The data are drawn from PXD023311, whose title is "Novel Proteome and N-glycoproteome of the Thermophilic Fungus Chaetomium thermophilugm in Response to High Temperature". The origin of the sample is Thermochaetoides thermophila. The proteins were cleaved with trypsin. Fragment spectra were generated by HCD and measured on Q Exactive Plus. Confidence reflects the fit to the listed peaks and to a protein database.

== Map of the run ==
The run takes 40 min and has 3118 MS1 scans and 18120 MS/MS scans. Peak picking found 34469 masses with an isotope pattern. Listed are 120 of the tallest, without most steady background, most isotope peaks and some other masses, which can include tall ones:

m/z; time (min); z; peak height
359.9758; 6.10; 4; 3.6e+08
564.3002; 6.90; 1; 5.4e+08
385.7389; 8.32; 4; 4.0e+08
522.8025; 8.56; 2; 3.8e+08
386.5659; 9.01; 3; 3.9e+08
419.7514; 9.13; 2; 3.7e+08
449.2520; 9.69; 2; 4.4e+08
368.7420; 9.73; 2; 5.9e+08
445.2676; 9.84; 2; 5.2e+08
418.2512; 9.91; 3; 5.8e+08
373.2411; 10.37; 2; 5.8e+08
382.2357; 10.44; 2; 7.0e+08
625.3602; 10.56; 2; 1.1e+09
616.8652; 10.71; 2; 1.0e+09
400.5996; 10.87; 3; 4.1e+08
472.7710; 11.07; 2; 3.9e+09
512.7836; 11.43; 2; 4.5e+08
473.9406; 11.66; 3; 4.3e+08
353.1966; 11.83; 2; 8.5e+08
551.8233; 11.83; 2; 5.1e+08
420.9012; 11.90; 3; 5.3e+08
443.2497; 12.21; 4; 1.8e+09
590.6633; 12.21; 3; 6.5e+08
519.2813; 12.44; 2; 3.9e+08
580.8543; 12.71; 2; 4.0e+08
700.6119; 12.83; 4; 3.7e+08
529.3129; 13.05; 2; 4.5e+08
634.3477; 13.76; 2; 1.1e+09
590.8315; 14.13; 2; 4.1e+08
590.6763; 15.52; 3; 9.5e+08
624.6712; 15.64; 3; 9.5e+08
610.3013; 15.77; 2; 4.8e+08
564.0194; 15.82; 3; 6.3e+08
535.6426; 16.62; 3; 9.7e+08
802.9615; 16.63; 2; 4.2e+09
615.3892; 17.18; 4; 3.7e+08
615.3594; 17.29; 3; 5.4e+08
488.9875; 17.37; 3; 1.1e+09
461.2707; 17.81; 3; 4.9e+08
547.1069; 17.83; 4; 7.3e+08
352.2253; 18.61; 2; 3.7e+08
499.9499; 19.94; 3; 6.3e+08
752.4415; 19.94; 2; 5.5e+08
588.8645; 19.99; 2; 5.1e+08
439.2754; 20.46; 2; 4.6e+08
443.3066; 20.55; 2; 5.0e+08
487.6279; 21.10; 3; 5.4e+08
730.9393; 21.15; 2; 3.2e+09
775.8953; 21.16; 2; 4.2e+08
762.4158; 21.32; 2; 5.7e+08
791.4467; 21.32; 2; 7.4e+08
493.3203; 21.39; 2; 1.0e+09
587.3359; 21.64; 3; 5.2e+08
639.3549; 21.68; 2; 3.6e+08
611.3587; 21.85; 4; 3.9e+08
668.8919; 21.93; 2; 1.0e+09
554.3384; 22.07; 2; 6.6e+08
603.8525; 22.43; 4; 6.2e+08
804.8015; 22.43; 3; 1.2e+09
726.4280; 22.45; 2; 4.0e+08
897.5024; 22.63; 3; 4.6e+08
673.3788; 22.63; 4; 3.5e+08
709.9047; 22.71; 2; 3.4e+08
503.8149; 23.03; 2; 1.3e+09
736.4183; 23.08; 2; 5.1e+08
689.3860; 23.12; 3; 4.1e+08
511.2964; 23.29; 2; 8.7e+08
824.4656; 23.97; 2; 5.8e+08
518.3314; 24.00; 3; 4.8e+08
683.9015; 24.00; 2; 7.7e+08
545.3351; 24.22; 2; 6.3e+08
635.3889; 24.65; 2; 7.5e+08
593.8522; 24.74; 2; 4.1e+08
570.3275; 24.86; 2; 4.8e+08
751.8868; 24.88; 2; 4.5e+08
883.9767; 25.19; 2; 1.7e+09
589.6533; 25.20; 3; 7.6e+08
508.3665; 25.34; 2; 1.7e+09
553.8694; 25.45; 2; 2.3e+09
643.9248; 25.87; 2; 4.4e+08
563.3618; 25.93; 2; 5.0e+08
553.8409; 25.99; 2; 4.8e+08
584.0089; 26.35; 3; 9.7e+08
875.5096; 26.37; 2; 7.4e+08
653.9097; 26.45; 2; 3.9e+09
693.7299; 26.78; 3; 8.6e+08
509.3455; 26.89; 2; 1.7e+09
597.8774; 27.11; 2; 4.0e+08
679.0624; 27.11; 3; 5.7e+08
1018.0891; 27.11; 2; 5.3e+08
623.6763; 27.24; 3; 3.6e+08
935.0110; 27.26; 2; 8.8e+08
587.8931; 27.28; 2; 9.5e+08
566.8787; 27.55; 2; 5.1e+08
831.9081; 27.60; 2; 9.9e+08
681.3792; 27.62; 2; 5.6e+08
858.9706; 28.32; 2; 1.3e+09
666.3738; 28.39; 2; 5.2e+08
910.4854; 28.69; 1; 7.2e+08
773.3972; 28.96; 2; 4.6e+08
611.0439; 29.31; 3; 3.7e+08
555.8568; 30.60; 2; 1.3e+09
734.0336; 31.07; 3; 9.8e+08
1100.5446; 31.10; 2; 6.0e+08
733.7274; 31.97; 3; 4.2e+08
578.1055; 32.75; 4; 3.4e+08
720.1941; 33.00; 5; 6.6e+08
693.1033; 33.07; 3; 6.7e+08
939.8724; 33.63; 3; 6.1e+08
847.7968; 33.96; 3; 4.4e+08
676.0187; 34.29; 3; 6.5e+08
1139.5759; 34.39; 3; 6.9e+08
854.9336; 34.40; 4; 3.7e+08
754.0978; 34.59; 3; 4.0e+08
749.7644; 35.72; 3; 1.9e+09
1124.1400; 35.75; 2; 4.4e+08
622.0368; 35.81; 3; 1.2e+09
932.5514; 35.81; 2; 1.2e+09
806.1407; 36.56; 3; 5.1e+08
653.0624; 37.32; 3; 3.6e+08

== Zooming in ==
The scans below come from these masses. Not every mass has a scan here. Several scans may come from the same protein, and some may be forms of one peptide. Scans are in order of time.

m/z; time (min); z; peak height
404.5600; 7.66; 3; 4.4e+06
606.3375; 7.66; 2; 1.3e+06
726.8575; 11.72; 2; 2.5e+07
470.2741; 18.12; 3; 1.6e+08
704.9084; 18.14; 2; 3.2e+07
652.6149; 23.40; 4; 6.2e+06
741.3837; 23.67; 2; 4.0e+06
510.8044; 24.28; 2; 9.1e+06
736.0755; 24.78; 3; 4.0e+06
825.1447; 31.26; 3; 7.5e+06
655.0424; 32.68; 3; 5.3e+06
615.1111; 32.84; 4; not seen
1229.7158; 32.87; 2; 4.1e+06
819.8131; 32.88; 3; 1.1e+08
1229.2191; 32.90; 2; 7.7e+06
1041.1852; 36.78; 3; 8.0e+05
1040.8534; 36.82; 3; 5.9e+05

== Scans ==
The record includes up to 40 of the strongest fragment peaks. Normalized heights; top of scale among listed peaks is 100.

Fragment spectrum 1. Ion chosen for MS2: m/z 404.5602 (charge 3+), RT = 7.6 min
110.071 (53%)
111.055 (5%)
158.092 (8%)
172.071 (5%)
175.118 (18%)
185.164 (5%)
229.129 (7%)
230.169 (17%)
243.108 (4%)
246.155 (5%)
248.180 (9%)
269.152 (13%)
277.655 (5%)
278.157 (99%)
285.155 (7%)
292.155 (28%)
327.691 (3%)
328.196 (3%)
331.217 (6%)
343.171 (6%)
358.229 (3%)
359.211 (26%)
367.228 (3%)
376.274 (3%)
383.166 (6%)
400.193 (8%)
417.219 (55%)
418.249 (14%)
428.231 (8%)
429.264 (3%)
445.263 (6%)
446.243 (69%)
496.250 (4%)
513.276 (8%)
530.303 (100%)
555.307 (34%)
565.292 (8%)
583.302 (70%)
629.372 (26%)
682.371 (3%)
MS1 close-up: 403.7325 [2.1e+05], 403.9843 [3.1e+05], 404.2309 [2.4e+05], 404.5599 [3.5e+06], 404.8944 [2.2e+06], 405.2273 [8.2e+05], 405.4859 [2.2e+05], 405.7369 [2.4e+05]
Interpretation: [TMT6plex]-ESHVLGNAR (0.99)
Ion assignments: y1 +R at 175.118, y2 +A at 246.155, y4 +GN at 417.219, y5 +L at 530.303, y6 +V at 629.372, b1 +[TMT6plex]-E at 359.211, b2 +S at 446.243, b3 +H at 583.302, b3++ at 292.155, b4 +V at 682.371, y1-NH3 at 158.092, y2-NH3 at 229.129, y3-NH3 at 343.171, y4-NH3 at 400.193, y5-NH3 at 513.276, b2-H2O at 428.231, b3-H2O at 565.292, a1 at 331.217, a2 at 418.249, a3 at 555.307, int GN at 172.071, int GNA at 243.108, int LGN at 285.155, H immonium at 110.071, cleaved tag at 230.169

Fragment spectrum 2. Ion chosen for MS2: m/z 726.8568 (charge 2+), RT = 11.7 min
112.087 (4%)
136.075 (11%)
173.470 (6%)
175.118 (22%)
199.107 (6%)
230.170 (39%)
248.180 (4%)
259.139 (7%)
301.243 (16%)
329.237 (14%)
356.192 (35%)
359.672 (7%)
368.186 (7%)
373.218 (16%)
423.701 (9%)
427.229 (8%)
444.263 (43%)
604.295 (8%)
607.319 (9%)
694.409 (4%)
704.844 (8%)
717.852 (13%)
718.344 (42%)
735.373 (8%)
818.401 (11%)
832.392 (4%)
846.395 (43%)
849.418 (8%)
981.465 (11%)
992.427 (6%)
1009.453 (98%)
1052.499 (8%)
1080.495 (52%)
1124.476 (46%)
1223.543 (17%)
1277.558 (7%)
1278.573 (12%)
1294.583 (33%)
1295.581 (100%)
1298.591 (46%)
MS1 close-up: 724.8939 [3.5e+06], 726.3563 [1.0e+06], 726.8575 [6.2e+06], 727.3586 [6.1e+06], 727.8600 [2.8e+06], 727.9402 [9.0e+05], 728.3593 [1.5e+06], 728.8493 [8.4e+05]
Interpretation: [TMT6plex]-VDC[Carbamidomethyl]NQYAPTR (0.99)
Ion assignments: y1 +R at 175.118, y3 +PT at 373.218, y5 +YA at 607.319, y6 +Q at 735.373, y7 +N at 849.418, y9 +DC[Carbamidomethyl] at 1124.476, b1 +[TMT6plex]-V at 329.237, b2 +D at 444.263, b3 +C[Carbamidomethyl] at 604.295, b4 +N at 718.344, b5 +Q at 846.395, b6 +Y at 1009.453, b7 +A at 1080.495, y2-NH3 at 259.139, y3-NH3 at 356.192, y4-NH3 at 427.229, y7-NH3 at 832.392, b6-NH3 at 992.427, a1 at 301.243, a5 at 818.401, a6 at 981.465, a7 at 1052.499, parent-H2O++ at 717.852, int PT at 199.107, R-NH3 immonium at 112.087, Y immonium at 136.075, cleaved tag at 230.170

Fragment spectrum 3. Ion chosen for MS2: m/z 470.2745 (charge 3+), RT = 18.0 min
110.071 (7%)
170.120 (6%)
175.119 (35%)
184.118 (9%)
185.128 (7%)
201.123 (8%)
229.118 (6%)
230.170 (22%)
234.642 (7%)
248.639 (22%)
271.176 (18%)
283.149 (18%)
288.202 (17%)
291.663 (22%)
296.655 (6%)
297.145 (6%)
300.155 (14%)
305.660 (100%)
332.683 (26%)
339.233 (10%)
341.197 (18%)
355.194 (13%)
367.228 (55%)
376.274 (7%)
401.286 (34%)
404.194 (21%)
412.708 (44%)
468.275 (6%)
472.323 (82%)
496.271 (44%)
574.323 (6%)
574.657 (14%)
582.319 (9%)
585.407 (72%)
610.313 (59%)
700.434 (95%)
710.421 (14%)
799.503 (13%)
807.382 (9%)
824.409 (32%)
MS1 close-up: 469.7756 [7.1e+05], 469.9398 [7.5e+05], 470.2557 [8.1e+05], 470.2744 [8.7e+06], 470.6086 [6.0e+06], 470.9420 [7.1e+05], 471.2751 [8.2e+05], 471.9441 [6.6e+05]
Interpretation: [TMT6plex]-HENVDLAIIR (0.99)
Ion assignments: y1 +R at 175.119, y2 +I at 288.202, y3 +I at 401.286, y4 +A at 472.323, y5 +L at 585.407, y6 +D at 700.434, y7 +V at 799.503, b1 +[TMT6plex]-H at 367.228, b1++ at 184.118, b2 +E at 496.271, b2++ at 248.639, b3 +N at 610.313, b3++ at 305.660, b4++ +V at 355.194, b5 +D at 824.409, b5++ at 412.708, y2-NH3 at 271.176, b3-H2O++ at 296.655, b3-NH3++ at 297.145, b5-NH3 at 807.382, b5-NH3++ at 404.194, a1 at 339.233, a2 at 468.275, a3 at 582.319, int LA at 185.128, int DL-CO at 201.123, int DL at 229.118, int DLA at 300.155, H immonium at 110.071, cleaved tag at 230.170

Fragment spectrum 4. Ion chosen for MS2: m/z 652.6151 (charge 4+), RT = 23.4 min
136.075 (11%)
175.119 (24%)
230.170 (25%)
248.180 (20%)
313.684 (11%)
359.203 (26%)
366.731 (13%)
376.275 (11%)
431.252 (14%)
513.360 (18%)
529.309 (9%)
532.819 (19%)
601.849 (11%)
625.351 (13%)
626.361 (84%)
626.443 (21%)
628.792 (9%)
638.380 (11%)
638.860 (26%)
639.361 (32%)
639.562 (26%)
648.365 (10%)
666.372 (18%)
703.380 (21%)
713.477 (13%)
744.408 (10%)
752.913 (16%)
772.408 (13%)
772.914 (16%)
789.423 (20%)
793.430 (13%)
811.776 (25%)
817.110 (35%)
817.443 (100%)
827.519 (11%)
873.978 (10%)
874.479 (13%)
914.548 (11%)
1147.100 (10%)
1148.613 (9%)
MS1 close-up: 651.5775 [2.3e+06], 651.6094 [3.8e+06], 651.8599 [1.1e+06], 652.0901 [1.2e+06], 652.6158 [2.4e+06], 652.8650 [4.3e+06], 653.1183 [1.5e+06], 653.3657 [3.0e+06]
Interpretation: [TMT6plex]-FAVC[Carbamidomethyl]K[TMT6plex]PDEVLEEAK[TMT6plex]ER (0.99)
Ion assignments: y1 +R at 175.119, y4++ +AK[TMT6plex]E at 366.731, y5++ +E at 431.252, y8++ +VLE at 601.849, y9++ +E at 666.372, y11++ +PD at 772.408, y15+++ at 744.408, b5++ at 532.819, b7++ +PD at 638.860, b8++ +E at 703.380, b9++ +V at 752.913, b11++ +LE at 873.978, b15+++ at 811.776, cleaved tag at 230.170, b7++ M+1 at 639.361, y11++ M+1 at 772.914, b11++ M+1 at 874.479

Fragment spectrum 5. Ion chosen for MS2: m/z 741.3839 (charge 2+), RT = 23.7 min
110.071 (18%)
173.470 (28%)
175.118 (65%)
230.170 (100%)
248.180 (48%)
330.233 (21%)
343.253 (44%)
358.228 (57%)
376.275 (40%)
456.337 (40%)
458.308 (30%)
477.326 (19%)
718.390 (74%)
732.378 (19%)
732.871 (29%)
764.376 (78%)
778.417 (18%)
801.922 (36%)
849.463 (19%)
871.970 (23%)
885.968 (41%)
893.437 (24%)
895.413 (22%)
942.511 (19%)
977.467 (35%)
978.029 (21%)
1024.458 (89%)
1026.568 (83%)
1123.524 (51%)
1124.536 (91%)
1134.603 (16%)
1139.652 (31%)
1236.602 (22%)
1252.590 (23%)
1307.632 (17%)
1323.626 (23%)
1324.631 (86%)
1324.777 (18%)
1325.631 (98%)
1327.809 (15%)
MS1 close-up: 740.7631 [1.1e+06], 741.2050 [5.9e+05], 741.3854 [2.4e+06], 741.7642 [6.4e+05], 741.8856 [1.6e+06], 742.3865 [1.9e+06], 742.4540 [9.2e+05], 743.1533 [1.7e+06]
Interpretation: [TMT6plex]-QFGSDMEVLAR (0.99)
Ion assignments: y1 +R at 175.118, y4 +VLA at 458.308, y6 +ME at 718.390, y9 +GSD at 977.467, y10 +F at 1124.536, b1 +[TMT6plex]-Q at 358.228, b5 at 764.376, b6 +M at 895.413, b7 +E at 1024.458, b8 +V at 1123.524, b9 +L at 1236.602, a1 at 330.233, parent-H2O++ at 732.378, parent-NH3++ at 732.871, cleaved tag at 230.170

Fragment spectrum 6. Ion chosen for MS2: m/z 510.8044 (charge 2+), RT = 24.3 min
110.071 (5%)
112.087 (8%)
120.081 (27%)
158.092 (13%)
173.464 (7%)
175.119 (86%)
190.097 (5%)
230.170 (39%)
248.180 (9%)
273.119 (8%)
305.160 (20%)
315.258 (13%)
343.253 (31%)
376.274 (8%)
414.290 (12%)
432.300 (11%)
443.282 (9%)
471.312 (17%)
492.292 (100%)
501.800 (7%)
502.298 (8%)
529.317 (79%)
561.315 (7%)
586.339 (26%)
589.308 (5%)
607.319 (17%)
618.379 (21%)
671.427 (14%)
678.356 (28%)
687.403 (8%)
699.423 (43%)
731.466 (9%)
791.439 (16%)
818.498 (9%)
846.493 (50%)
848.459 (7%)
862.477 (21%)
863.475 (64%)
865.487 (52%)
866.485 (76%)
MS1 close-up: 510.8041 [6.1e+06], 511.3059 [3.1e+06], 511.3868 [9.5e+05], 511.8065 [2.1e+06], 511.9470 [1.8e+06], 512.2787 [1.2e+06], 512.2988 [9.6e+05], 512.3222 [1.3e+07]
Interpretation: [TMT6plex]-LADGLFR (0.99)
Ion assignments: y1 +R at 175.119, y4 +GLF at 492.292, y5 +D at 607.319, y6 +A at 678.356, b1 +[TMT6plex]-L at 343.253, b2 +A at 414.290, b3 +D at 529.317, b4 +G at 586.339, b5 +L at 699.423, b6 +F at 846.493, y1-NH3 at 158.092, y2-NH3 at 305.160, y5-H2O at 589.308, a1 at 315.258, a5 at 671.427, a6 at 818.498, parent-H2O++ at 501.800, R-NH3 immonium at 112.087, F immonium at 120.081, cleaved tag at 230.170, parent-H2O++ M+1 at 502.298

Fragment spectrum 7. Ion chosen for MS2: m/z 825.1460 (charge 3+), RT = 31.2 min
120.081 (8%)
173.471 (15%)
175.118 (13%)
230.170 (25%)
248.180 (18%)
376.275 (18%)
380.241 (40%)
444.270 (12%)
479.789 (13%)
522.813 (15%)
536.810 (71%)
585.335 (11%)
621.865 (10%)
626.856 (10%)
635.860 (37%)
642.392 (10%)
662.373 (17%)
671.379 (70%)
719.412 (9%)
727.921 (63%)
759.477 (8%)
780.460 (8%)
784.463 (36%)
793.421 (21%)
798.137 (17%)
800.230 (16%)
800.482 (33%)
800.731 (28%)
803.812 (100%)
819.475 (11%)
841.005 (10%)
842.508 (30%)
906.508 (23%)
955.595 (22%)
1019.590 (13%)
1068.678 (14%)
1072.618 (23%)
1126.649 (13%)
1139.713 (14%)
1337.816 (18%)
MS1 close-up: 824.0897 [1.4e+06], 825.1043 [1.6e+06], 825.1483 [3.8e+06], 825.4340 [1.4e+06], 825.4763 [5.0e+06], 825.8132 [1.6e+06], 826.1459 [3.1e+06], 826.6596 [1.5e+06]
Interpretation: [TMT6plex]-GK[TMT6plex]DQANPTALLLSGTM[Oxidation]LLR (0.99)
Ion assignments: y1 +R at 175.118, y7 at 793.421, y8 +L at 906.508, y9 +L at 1019.590, b3 +[TMT6plex]-GK[TMT6plex]D at 759.477, b3++ at 380.241, b4++ +Q at 444.270, b5++ +A at 479.789, b6 +N at 1072.618, b6++ at 536.810, b7++ +P at 585.335, b8++ +T at 635.860, b9++ +A at 671.379, b10++ +L at 727.921, b11++ +L at 784.463, b12++ +L at 841.005, y6-CH4SO at 642.392, y8-CH4SO at 842.508, y9-CH4SO at 955.595, y10-CH4SO at 1068.678, y11-CH4SO at 1139.713, y13-CH4SO at 1337.816, b8-H2O++ at 626.856, b9-H2O++ at 662.373, b10-NH3++ at 719.412, parent-CH4SO+++ at 803.812, parent-NH3+++ at 819.475, cleaved tag at 230.170

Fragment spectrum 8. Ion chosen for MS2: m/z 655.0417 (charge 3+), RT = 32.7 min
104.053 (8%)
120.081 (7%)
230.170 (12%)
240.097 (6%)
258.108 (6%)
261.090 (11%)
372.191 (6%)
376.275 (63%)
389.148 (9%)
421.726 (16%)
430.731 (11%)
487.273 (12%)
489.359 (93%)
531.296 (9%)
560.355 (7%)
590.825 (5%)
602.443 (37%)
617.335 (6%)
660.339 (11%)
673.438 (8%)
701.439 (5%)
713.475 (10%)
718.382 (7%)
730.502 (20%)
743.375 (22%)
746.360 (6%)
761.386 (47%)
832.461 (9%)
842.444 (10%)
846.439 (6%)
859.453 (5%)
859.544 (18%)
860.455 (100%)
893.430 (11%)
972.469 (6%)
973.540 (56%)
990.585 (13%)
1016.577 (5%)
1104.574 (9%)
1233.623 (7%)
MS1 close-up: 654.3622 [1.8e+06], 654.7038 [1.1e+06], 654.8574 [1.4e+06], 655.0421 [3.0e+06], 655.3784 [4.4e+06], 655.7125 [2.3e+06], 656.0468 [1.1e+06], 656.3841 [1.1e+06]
Interpretation: [TMT6plex]-SVDETVIMEQLIK[TMT6plex] (0.99)
Ion assignments: y1 +K[TMT6plex] at 376.275, y2 +I at 489.359, y3 +L at 602.443, y4 +Q at 730.502, y5 +E at 859.544, y6 +M at 990.585, b3 +[TMT6plex]-SVD at 531.296, b4 +E at 660.339, b5 +T at 761.386, b6 +V at 860.455, b7 +I at 973.540, b8 +M at 1104.574, b9 +E at 1233.623, y4-NH3 at 713.475, b5-H2O at 743.375, b6-H2O at 842.444, a6 at 832.461, int EQ-H2O at 240.097, int EQ at 258.108, int ME at 261.090, int MEQ at 389.148, M immonium at 104.053, cleaved tag at 230.170

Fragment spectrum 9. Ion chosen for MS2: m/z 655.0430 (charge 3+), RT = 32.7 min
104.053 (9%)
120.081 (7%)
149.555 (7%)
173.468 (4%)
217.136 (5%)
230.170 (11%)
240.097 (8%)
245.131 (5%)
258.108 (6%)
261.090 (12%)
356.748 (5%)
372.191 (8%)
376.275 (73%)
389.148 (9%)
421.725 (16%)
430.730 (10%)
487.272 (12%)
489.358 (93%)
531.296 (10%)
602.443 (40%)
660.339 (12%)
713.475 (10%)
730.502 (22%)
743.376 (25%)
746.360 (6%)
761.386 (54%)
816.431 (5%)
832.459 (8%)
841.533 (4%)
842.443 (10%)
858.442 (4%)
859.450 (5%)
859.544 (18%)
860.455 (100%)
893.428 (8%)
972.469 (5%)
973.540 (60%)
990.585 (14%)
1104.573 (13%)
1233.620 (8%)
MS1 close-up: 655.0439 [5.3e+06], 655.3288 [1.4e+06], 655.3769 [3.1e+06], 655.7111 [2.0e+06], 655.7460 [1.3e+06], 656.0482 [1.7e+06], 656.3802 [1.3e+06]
The same precursor as scan 8 and at about the same time. The peaks in common include that scan's b8, b9, y1, y2, y3, y4, y5 and y6.
Interpretation: [TMT6plex]-SVDETVIMEQLIK[TMT6plex] (0.99)
Ion assignments: y1 +K[TMT6plex] at 376.275, y2 +I at 489.358, y3 +L at 602.443, y4 +Q at 730.502, y5 +E at 859.544, y6 +M at 990.585, b3 +[TMT6plex]-SVD at 531.296, b4 +E at 660.339, b5 +T at 761.386, b6 +V at 860.455, b7 +I at 973.540, b8 +M at 1104.573, b9 +E at 1233.620, y4-NH3 at 713.475, y5-H2O at 841.533, b5-H2O at 743.376, b6-H2O at 842.443, a6 at 832.459, int IM-CO at 217.136, int EQ-H2O at 240.097, int IM at 245.131, int EQ at 258.108, int ME at 261.090, int MEQ at 389.148, M immonium at 104.053, cleaved tag at 230.170

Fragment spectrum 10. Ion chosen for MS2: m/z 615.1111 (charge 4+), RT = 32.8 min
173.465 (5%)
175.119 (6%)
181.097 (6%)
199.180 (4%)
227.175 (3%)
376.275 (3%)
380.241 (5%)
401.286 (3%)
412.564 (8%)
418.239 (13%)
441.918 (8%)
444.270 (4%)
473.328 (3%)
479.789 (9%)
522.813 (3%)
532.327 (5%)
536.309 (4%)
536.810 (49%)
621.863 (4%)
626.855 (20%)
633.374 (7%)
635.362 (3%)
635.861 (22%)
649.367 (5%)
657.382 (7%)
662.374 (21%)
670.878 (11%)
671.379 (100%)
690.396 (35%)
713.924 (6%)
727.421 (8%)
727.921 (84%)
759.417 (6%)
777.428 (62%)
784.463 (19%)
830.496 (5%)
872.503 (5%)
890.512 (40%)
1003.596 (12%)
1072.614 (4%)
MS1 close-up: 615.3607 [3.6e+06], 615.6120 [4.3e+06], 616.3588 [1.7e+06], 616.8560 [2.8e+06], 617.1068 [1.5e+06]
Relative to scan 7, the neutral mass is about 16.00 Da lighter. Recurring here: that scan's b5++, b6, b6++, b8++, b9++, b10++, b11++ and y1. Shifted by that mass: scan 7's y7 to 777.428, y8 to 890.512, y9 to 1003.596.
Interpretation: [TMT6plex]-GK[TMT6plex]DQANPTALLLSGTMLLR (0.99)
Ion assignments: y1 +R at 175.119, y3 +LL at 401.286, y4 +M at 532.327, y5 +T at 633.374, y6 +G at 690.396, y7 +S at 777.428, y8 +L at 890.512, y9 +L at 1003.596, b3++ +[TMT6plex]-GK[TMT6plex]D at 380.241, b4++ +Q at 444.270, b5++ +A at 479.789, b6 +N at 1072.614, b6++ at 536.810, b8++ +PT at 635.861, b9++ +A at 671.379, b10++ +L at 727.921, b11++ +L at 784.463, y7-H2O at 759.417, y8-H2O at 872.503, b8-H2O++ at 626.855, b9-H2O++ at 662.374, int LL-CO at 199.180, int LL at 227.175

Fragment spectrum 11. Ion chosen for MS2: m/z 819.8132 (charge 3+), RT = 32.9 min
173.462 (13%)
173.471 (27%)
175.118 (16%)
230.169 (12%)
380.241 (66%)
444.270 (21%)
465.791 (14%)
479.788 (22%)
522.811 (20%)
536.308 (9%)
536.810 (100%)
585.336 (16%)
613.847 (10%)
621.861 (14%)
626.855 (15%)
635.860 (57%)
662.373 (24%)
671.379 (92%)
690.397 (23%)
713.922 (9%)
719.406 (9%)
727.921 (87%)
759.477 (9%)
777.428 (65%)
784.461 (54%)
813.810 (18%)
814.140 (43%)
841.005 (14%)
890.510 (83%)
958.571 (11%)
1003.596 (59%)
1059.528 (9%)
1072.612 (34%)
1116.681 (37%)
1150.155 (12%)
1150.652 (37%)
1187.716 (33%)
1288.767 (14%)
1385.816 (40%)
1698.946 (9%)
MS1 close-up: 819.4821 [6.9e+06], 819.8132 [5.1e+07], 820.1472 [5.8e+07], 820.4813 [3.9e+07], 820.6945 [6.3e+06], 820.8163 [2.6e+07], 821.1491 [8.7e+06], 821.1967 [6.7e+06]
Same neutral mass as scan 10, at another charge and at about the same time. The peaks in common include scan 10's b9++, b10++, b11++, y1, y6, y7, y8 and y9.
Interpretation: [TMT6plex]-GK[TMT6plex]DQANPTALLLSGTMLLR (0.99)
Ion assignments: y1 +R at 175.118, y6 at 690.397, y7 +S at 777.428, y8 +L at 890.510, y9 +L at 1003.596, y10 +L at 1116.681, y11 +A at 1187.716, y12 +T at 1288.767, y13 +P at 1385.816, y16 +QAN at 1698.946, b3 +[TMT6plex]-GK[TMT6plex]D at 759.477, b3++ at 380.241, b4++ +Q at 444.270, b5 +A at 958.571, b5++ at 479.788, b6 +N at 1072.612, b6++ at 536.810, b7++ +P at 585.336, b8++ +T at 635.860, b9++ +A at 671.379, b10++ +L at 727.921, b11++ +L at 784.461, b12++ +L at 841.005, b8-H2O++ at 626.855, b9-H2O++ at 662.373, b10-NH3++ at 719.406, parent-H2O+++ at 813.810, parent-NH3+++ at 814.140, cleaved tag at 230.169

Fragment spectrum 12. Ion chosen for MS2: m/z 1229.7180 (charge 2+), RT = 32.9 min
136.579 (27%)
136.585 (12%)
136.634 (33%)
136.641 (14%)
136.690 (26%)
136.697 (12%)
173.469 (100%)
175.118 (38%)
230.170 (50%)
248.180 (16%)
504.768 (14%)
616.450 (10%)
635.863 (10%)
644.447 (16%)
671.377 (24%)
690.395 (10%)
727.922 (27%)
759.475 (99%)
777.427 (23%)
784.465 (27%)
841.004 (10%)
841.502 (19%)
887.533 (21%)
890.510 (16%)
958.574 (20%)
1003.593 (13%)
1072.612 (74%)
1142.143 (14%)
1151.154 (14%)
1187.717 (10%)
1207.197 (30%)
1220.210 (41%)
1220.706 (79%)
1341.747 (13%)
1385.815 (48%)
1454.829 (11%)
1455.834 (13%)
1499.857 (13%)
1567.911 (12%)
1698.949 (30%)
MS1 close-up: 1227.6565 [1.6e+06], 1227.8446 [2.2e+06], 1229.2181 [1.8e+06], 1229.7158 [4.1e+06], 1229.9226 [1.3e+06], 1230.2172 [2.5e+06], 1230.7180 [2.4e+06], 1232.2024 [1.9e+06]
Interpretation: [TMT6plex]-GK[TMT6plex]DQANPTALLLSGTMLLR isolated at M+1 (0.99)
Ion assignments: y1 +R at 175.118, y6 at 690.395, y7 +S at 777.427, y8 +L at 890.510, y9 +L at 1003.593, y11 +AL at 1187.717, y13 +PT at 1385.815, y14 +N at 1499.857, y16 +QA at 1698.949, b2 +[TMT6plex]-GK[TMT6plex] at 644.447, b3 +D at 759.475, b4 +Q at 887.533, b5 +A at 958.574, b6 +N at 1072.612, b9 +PTA at 1341.747, b9++ at 671.377, b10 +L at 1454.829, b10++ at 727.922, b11 +L at 1567.911, b11++ at 784.465, b12++ +L at 841.004, a2 at 616.450, parent-H2O++ at 1220.210, parent-NH3++ at 1220.706, cleaved tag at 230.170, b12++ M+1 at 841.502, b10 M+1 at 1455.834

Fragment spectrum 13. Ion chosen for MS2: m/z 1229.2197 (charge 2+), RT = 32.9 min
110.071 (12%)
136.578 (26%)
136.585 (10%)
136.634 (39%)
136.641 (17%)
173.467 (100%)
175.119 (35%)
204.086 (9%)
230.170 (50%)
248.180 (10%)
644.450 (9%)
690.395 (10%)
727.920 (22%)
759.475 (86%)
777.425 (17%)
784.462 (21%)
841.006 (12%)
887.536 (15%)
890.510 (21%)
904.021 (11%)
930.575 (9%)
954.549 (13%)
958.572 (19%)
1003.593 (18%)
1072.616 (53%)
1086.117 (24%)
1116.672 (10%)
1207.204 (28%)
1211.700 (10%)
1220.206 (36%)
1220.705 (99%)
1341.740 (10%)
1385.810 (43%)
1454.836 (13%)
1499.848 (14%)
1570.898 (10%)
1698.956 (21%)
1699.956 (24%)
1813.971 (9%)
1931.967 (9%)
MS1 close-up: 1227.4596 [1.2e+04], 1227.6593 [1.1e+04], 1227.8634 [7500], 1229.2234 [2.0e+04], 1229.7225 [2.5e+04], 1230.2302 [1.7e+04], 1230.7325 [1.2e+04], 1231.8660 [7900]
Same neutral mass as scan 11, at another charge and at about the same time. Shared peaks include scan 11's y1, y6, y7, y8, y9, y10, y13 and y16.
Interpretation: [TMT6plex]-GK[TMT6plex]DQANPTALLLSGTMLLR (0.99)
Ion assignments: y1 +R at 175.119, y6 at 690.395, y7 +S at 777.425, y8 +L at 890.510, y9 +L at 1003.593, y10 +L at 1116.672, y13 +PTA at 1385.810, y14 +N at 1499.848, y15 +A at 1570.898, y16 +Q at 1698.956, y17 +D at 1813.971, y18++ +K[TMT6plex] at 1086.117, b2 +[TMT6plex]-GK[TMT6plex] at 644.450, b3 +D at 759.475, b4 +Q at 887.536, b5 +A at 958.572, b6 +N at 1072.616, b9 +PTA at 1341.740, b10 +L at 1454.836, b10++ at 727.920, b11++ +L at 784.462, b12++ +L at 841.006, b14-H2O++ at 904.021, b15-H2O++ at 954.549, a5 at 930.575, parent-H2O++ at 1220.206, parent-NH3++ at 1220.705, cleaved tag at 230.170, y16 M+1 at 1699.956

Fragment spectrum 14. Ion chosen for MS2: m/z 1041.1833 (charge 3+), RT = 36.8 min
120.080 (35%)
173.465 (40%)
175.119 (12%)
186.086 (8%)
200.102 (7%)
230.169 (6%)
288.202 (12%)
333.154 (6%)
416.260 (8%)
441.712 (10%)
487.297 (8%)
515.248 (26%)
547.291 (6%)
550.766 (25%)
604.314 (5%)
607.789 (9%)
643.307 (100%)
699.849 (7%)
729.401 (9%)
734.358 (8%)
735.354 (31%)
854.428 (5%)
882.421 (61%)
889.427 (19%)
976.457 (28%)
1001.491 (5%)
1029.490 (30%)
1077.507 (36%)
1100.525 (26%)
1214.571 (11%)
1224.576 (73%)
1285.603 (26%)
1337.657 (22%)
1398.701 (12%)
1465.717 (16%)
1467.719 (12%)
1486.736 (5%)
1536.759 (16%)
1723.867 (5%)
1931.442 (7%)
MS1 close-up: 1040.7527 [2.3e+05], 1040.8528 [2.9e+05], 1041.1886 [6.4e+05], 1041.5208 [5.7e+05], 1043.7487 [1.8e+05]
Interpretation: [TMT6plex]-STEGMFFANAISVAQIFTSC[Carbamidomethyl]NQAQLR isolated at M+1 (0.99)
Ion assignments: y1 +R at 175.119, y2 +L at 288.202, y3 +Q at 416.260, y4 +A at 487.297, y6 +NQ at 729.401, y7 +C[Carbamidomethyl] at 889.427, y8 +S at 976.457, y9 +T at 1077.507, y10 +F at 1224.576, y11 +I at 1337.657, y12 +Q at 1465.717, y13 +A at 1536.759, b3 +[TMT6plex]-STE at 547.291, b4 +G at 604.314, b5 +M at 735.354, b6 +F at 882.421, b7 +F at 1029.490, b8 +A at 1100.525, b9 +N at 1214.571, b10 +A at 1285.603, b11 +I at 1398.701, b12-H2O at 1467.719, a6 at 854.428, a7 at 1001.491, int AN at 186.086, int AQ at 200.102, int FAN at 333.154, F immonium at 120.080, cleaved tag at 230.169

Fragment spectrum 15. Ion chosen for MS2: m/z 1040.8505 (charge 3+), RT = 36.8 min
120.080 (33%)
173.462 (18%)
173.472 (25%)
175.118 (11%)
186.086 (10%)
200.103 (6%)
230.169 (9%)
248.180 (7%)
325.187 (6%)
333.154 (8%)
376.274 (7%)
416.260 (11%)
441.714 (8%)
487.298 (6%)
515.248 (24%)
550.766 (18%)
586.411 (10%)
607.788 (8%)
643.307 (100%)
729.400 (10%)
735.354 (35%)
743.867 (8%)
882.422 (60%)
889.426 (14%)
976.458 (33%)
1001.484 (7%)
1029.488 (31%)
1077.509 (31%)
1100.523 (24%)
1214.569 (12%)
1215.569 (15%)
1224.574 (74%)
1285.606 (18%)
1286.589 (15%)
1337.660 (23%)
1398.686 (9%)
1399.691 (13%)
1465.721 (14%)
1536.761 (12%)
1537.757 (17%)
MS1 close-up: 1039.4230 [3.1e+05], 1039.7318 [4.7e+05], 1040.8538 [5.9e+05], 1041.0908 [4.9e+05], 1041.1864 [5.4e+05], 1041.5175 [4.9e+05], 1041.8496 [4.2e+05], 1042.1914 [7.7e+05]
Interpretation: [TMT6plex]-STEGMFFANAISVAQIFTSC[Carbamidomethyl]NQAQLR (0.99)
Ion assignments: y1 +R at 175.118, y3 +QL at 416.260, y4 +A at 487.298, y6 +NQ at 729.400, y7 +C[Carbamidomethyl] at 889.426, y8 +S at 976.458, y9 +T at 1077.509, y10 +F at 1224.574, y11 +I at 1337.660, y12 +Q at 1465.721, y13 +A at 1536.761, b5 at 735.354, b6 +F at 882.422, b7 +F at 1029.488, b8 +A at 1100.523, b9 +N at 1214.569, b10 +A at 1285.606, b11 +I at 1398.686, int AN at 186.086, int AQ at 200.103, int FAN at 333.154, F immonium at 120.080, cleaved tag at 230.169, b9 M+1 at 1215.569, b11 M+1 at 1399.691, y13 M+1 at 1537.757

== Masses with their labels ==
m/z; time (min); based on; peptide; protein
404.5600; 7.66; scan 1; [TMT6plex]-ESHVLGNAR; Helicase-like protein (G0S184)
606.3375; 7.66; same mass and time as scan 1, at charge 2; [TMT6plex]-ESHVLGNAR; Helicase-like protein (G0S184)
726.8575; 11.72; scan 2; [TMT6plex]-VDC[Carbamidomethyl]NQYAPTR; Aminotransferase-like protein (G0RZ61)
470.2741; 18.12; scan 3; [TMT6plex]-HENVDLAIIR; Isocitrate dehydrogenase [NAD] subunit 1, mitochondrial (G0SC38)
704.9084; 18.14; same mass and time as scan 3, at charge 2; [TMT6plex]-HENVDLAIIR; Isocitrate dehydrogenase [NAD] subunit 1, mitochondrial (G0SC38)
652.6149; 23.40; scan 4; [TMT6plex]-FAVC[Carbamidomethyl]K[TMT6plex]PDEVLEEAK[TMT6plex]ER; Aminotransferase-like protein (G0RZ61)
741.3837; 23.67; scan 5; [TMT6plex]-QFGSDMEVLAR; Helicase-like protein (G0S184)
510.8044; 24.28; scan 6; [TMT6plex]-LADGLFR; Isocitrate dehydrogenase [NAD] subunit 1, mitochondrial (G0SC38)
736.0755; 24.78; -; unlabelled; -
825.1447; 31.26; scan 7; [TMT6plex]-GK[TMT6plex]DQANPTALLLSGTM[Oxidation]LLR; Isocitrate dehydrogenase [NAD] subunit 1, mitochondrial (G0SC38)
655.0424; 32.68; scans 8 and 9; [TMT6plex]-SVDETVIMEQLIK[TMT6plex]; Helicase-like protein (G0S184)
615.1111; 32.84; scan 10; [TMT6plex]-GK[TMT6plex]DQANPTALLLSGTMLLR; Isocitrate dehydrogenase [NAD] subunit 1, mitochondrial (G0SC38)
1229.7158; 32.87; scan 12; [TMT6plex]-GK[TMT6plex]DQANPTALLLSGTMLLR isolated at M+1; Isocitrate dehydrogenase [NAD] subunit 1, mitochondrial (G0SC38)
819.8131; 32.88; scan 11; [TMT6plex]-GK[TMT6plex]DQANPTALLLSGTMLLR; Isocitrate dehydrogenase [NAD] subunit 1, mitochondrial (G0SC38)
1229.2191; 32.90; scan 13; [TMT6plex]-GK[TMT6plex]DQANPTALLLSGTMLLR; Isocitrate dehydrogenase [NAD] subunit 1, mitochondrial (G0SC38)
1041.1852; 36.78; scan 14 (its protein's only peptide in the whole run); [TMT6plex]-STEGMFFANAISVAQIFTSC[Carbamidomethyl]NQAQLR isolated at M+1; Annexin (G0SAF7) (rests on one peptide)
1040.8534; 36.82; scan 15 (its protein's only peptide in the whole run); [TMT6plex]-STEGMFFANAISVAQIFTSC[Carbamidomethyl]NQAQLR; Annexin (G0SAF7) (rests on one peptide)

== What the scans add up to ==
- Scans 1, 5, 8 and 9: 3 peptides of Helicase-like protein (CTHT_0012690, G0S184, Chaetomium thermophilum). These scans cover residues 159-171, 592-600 and 863-873 of its 912 residues.
- Scans 2 and 4: 2 peptides of Aminotransferase-like protein (CTHT_0001820, G0RZ61, Chaetomium thermophilum). These scans cover residues 61-70 and 417-432 of its 442 residues.
- Scans 3, 6, 7, 10, 11, 12 and 13: 3 peptides of Isocitrate dehydrogenase [NAD] subunit 1, mitochondrial (CTHT_0055800, G0SC38, Chaetomium thermophilum). These scans cover residues 164-173, 233-239 and 325-343 of its 393 residues.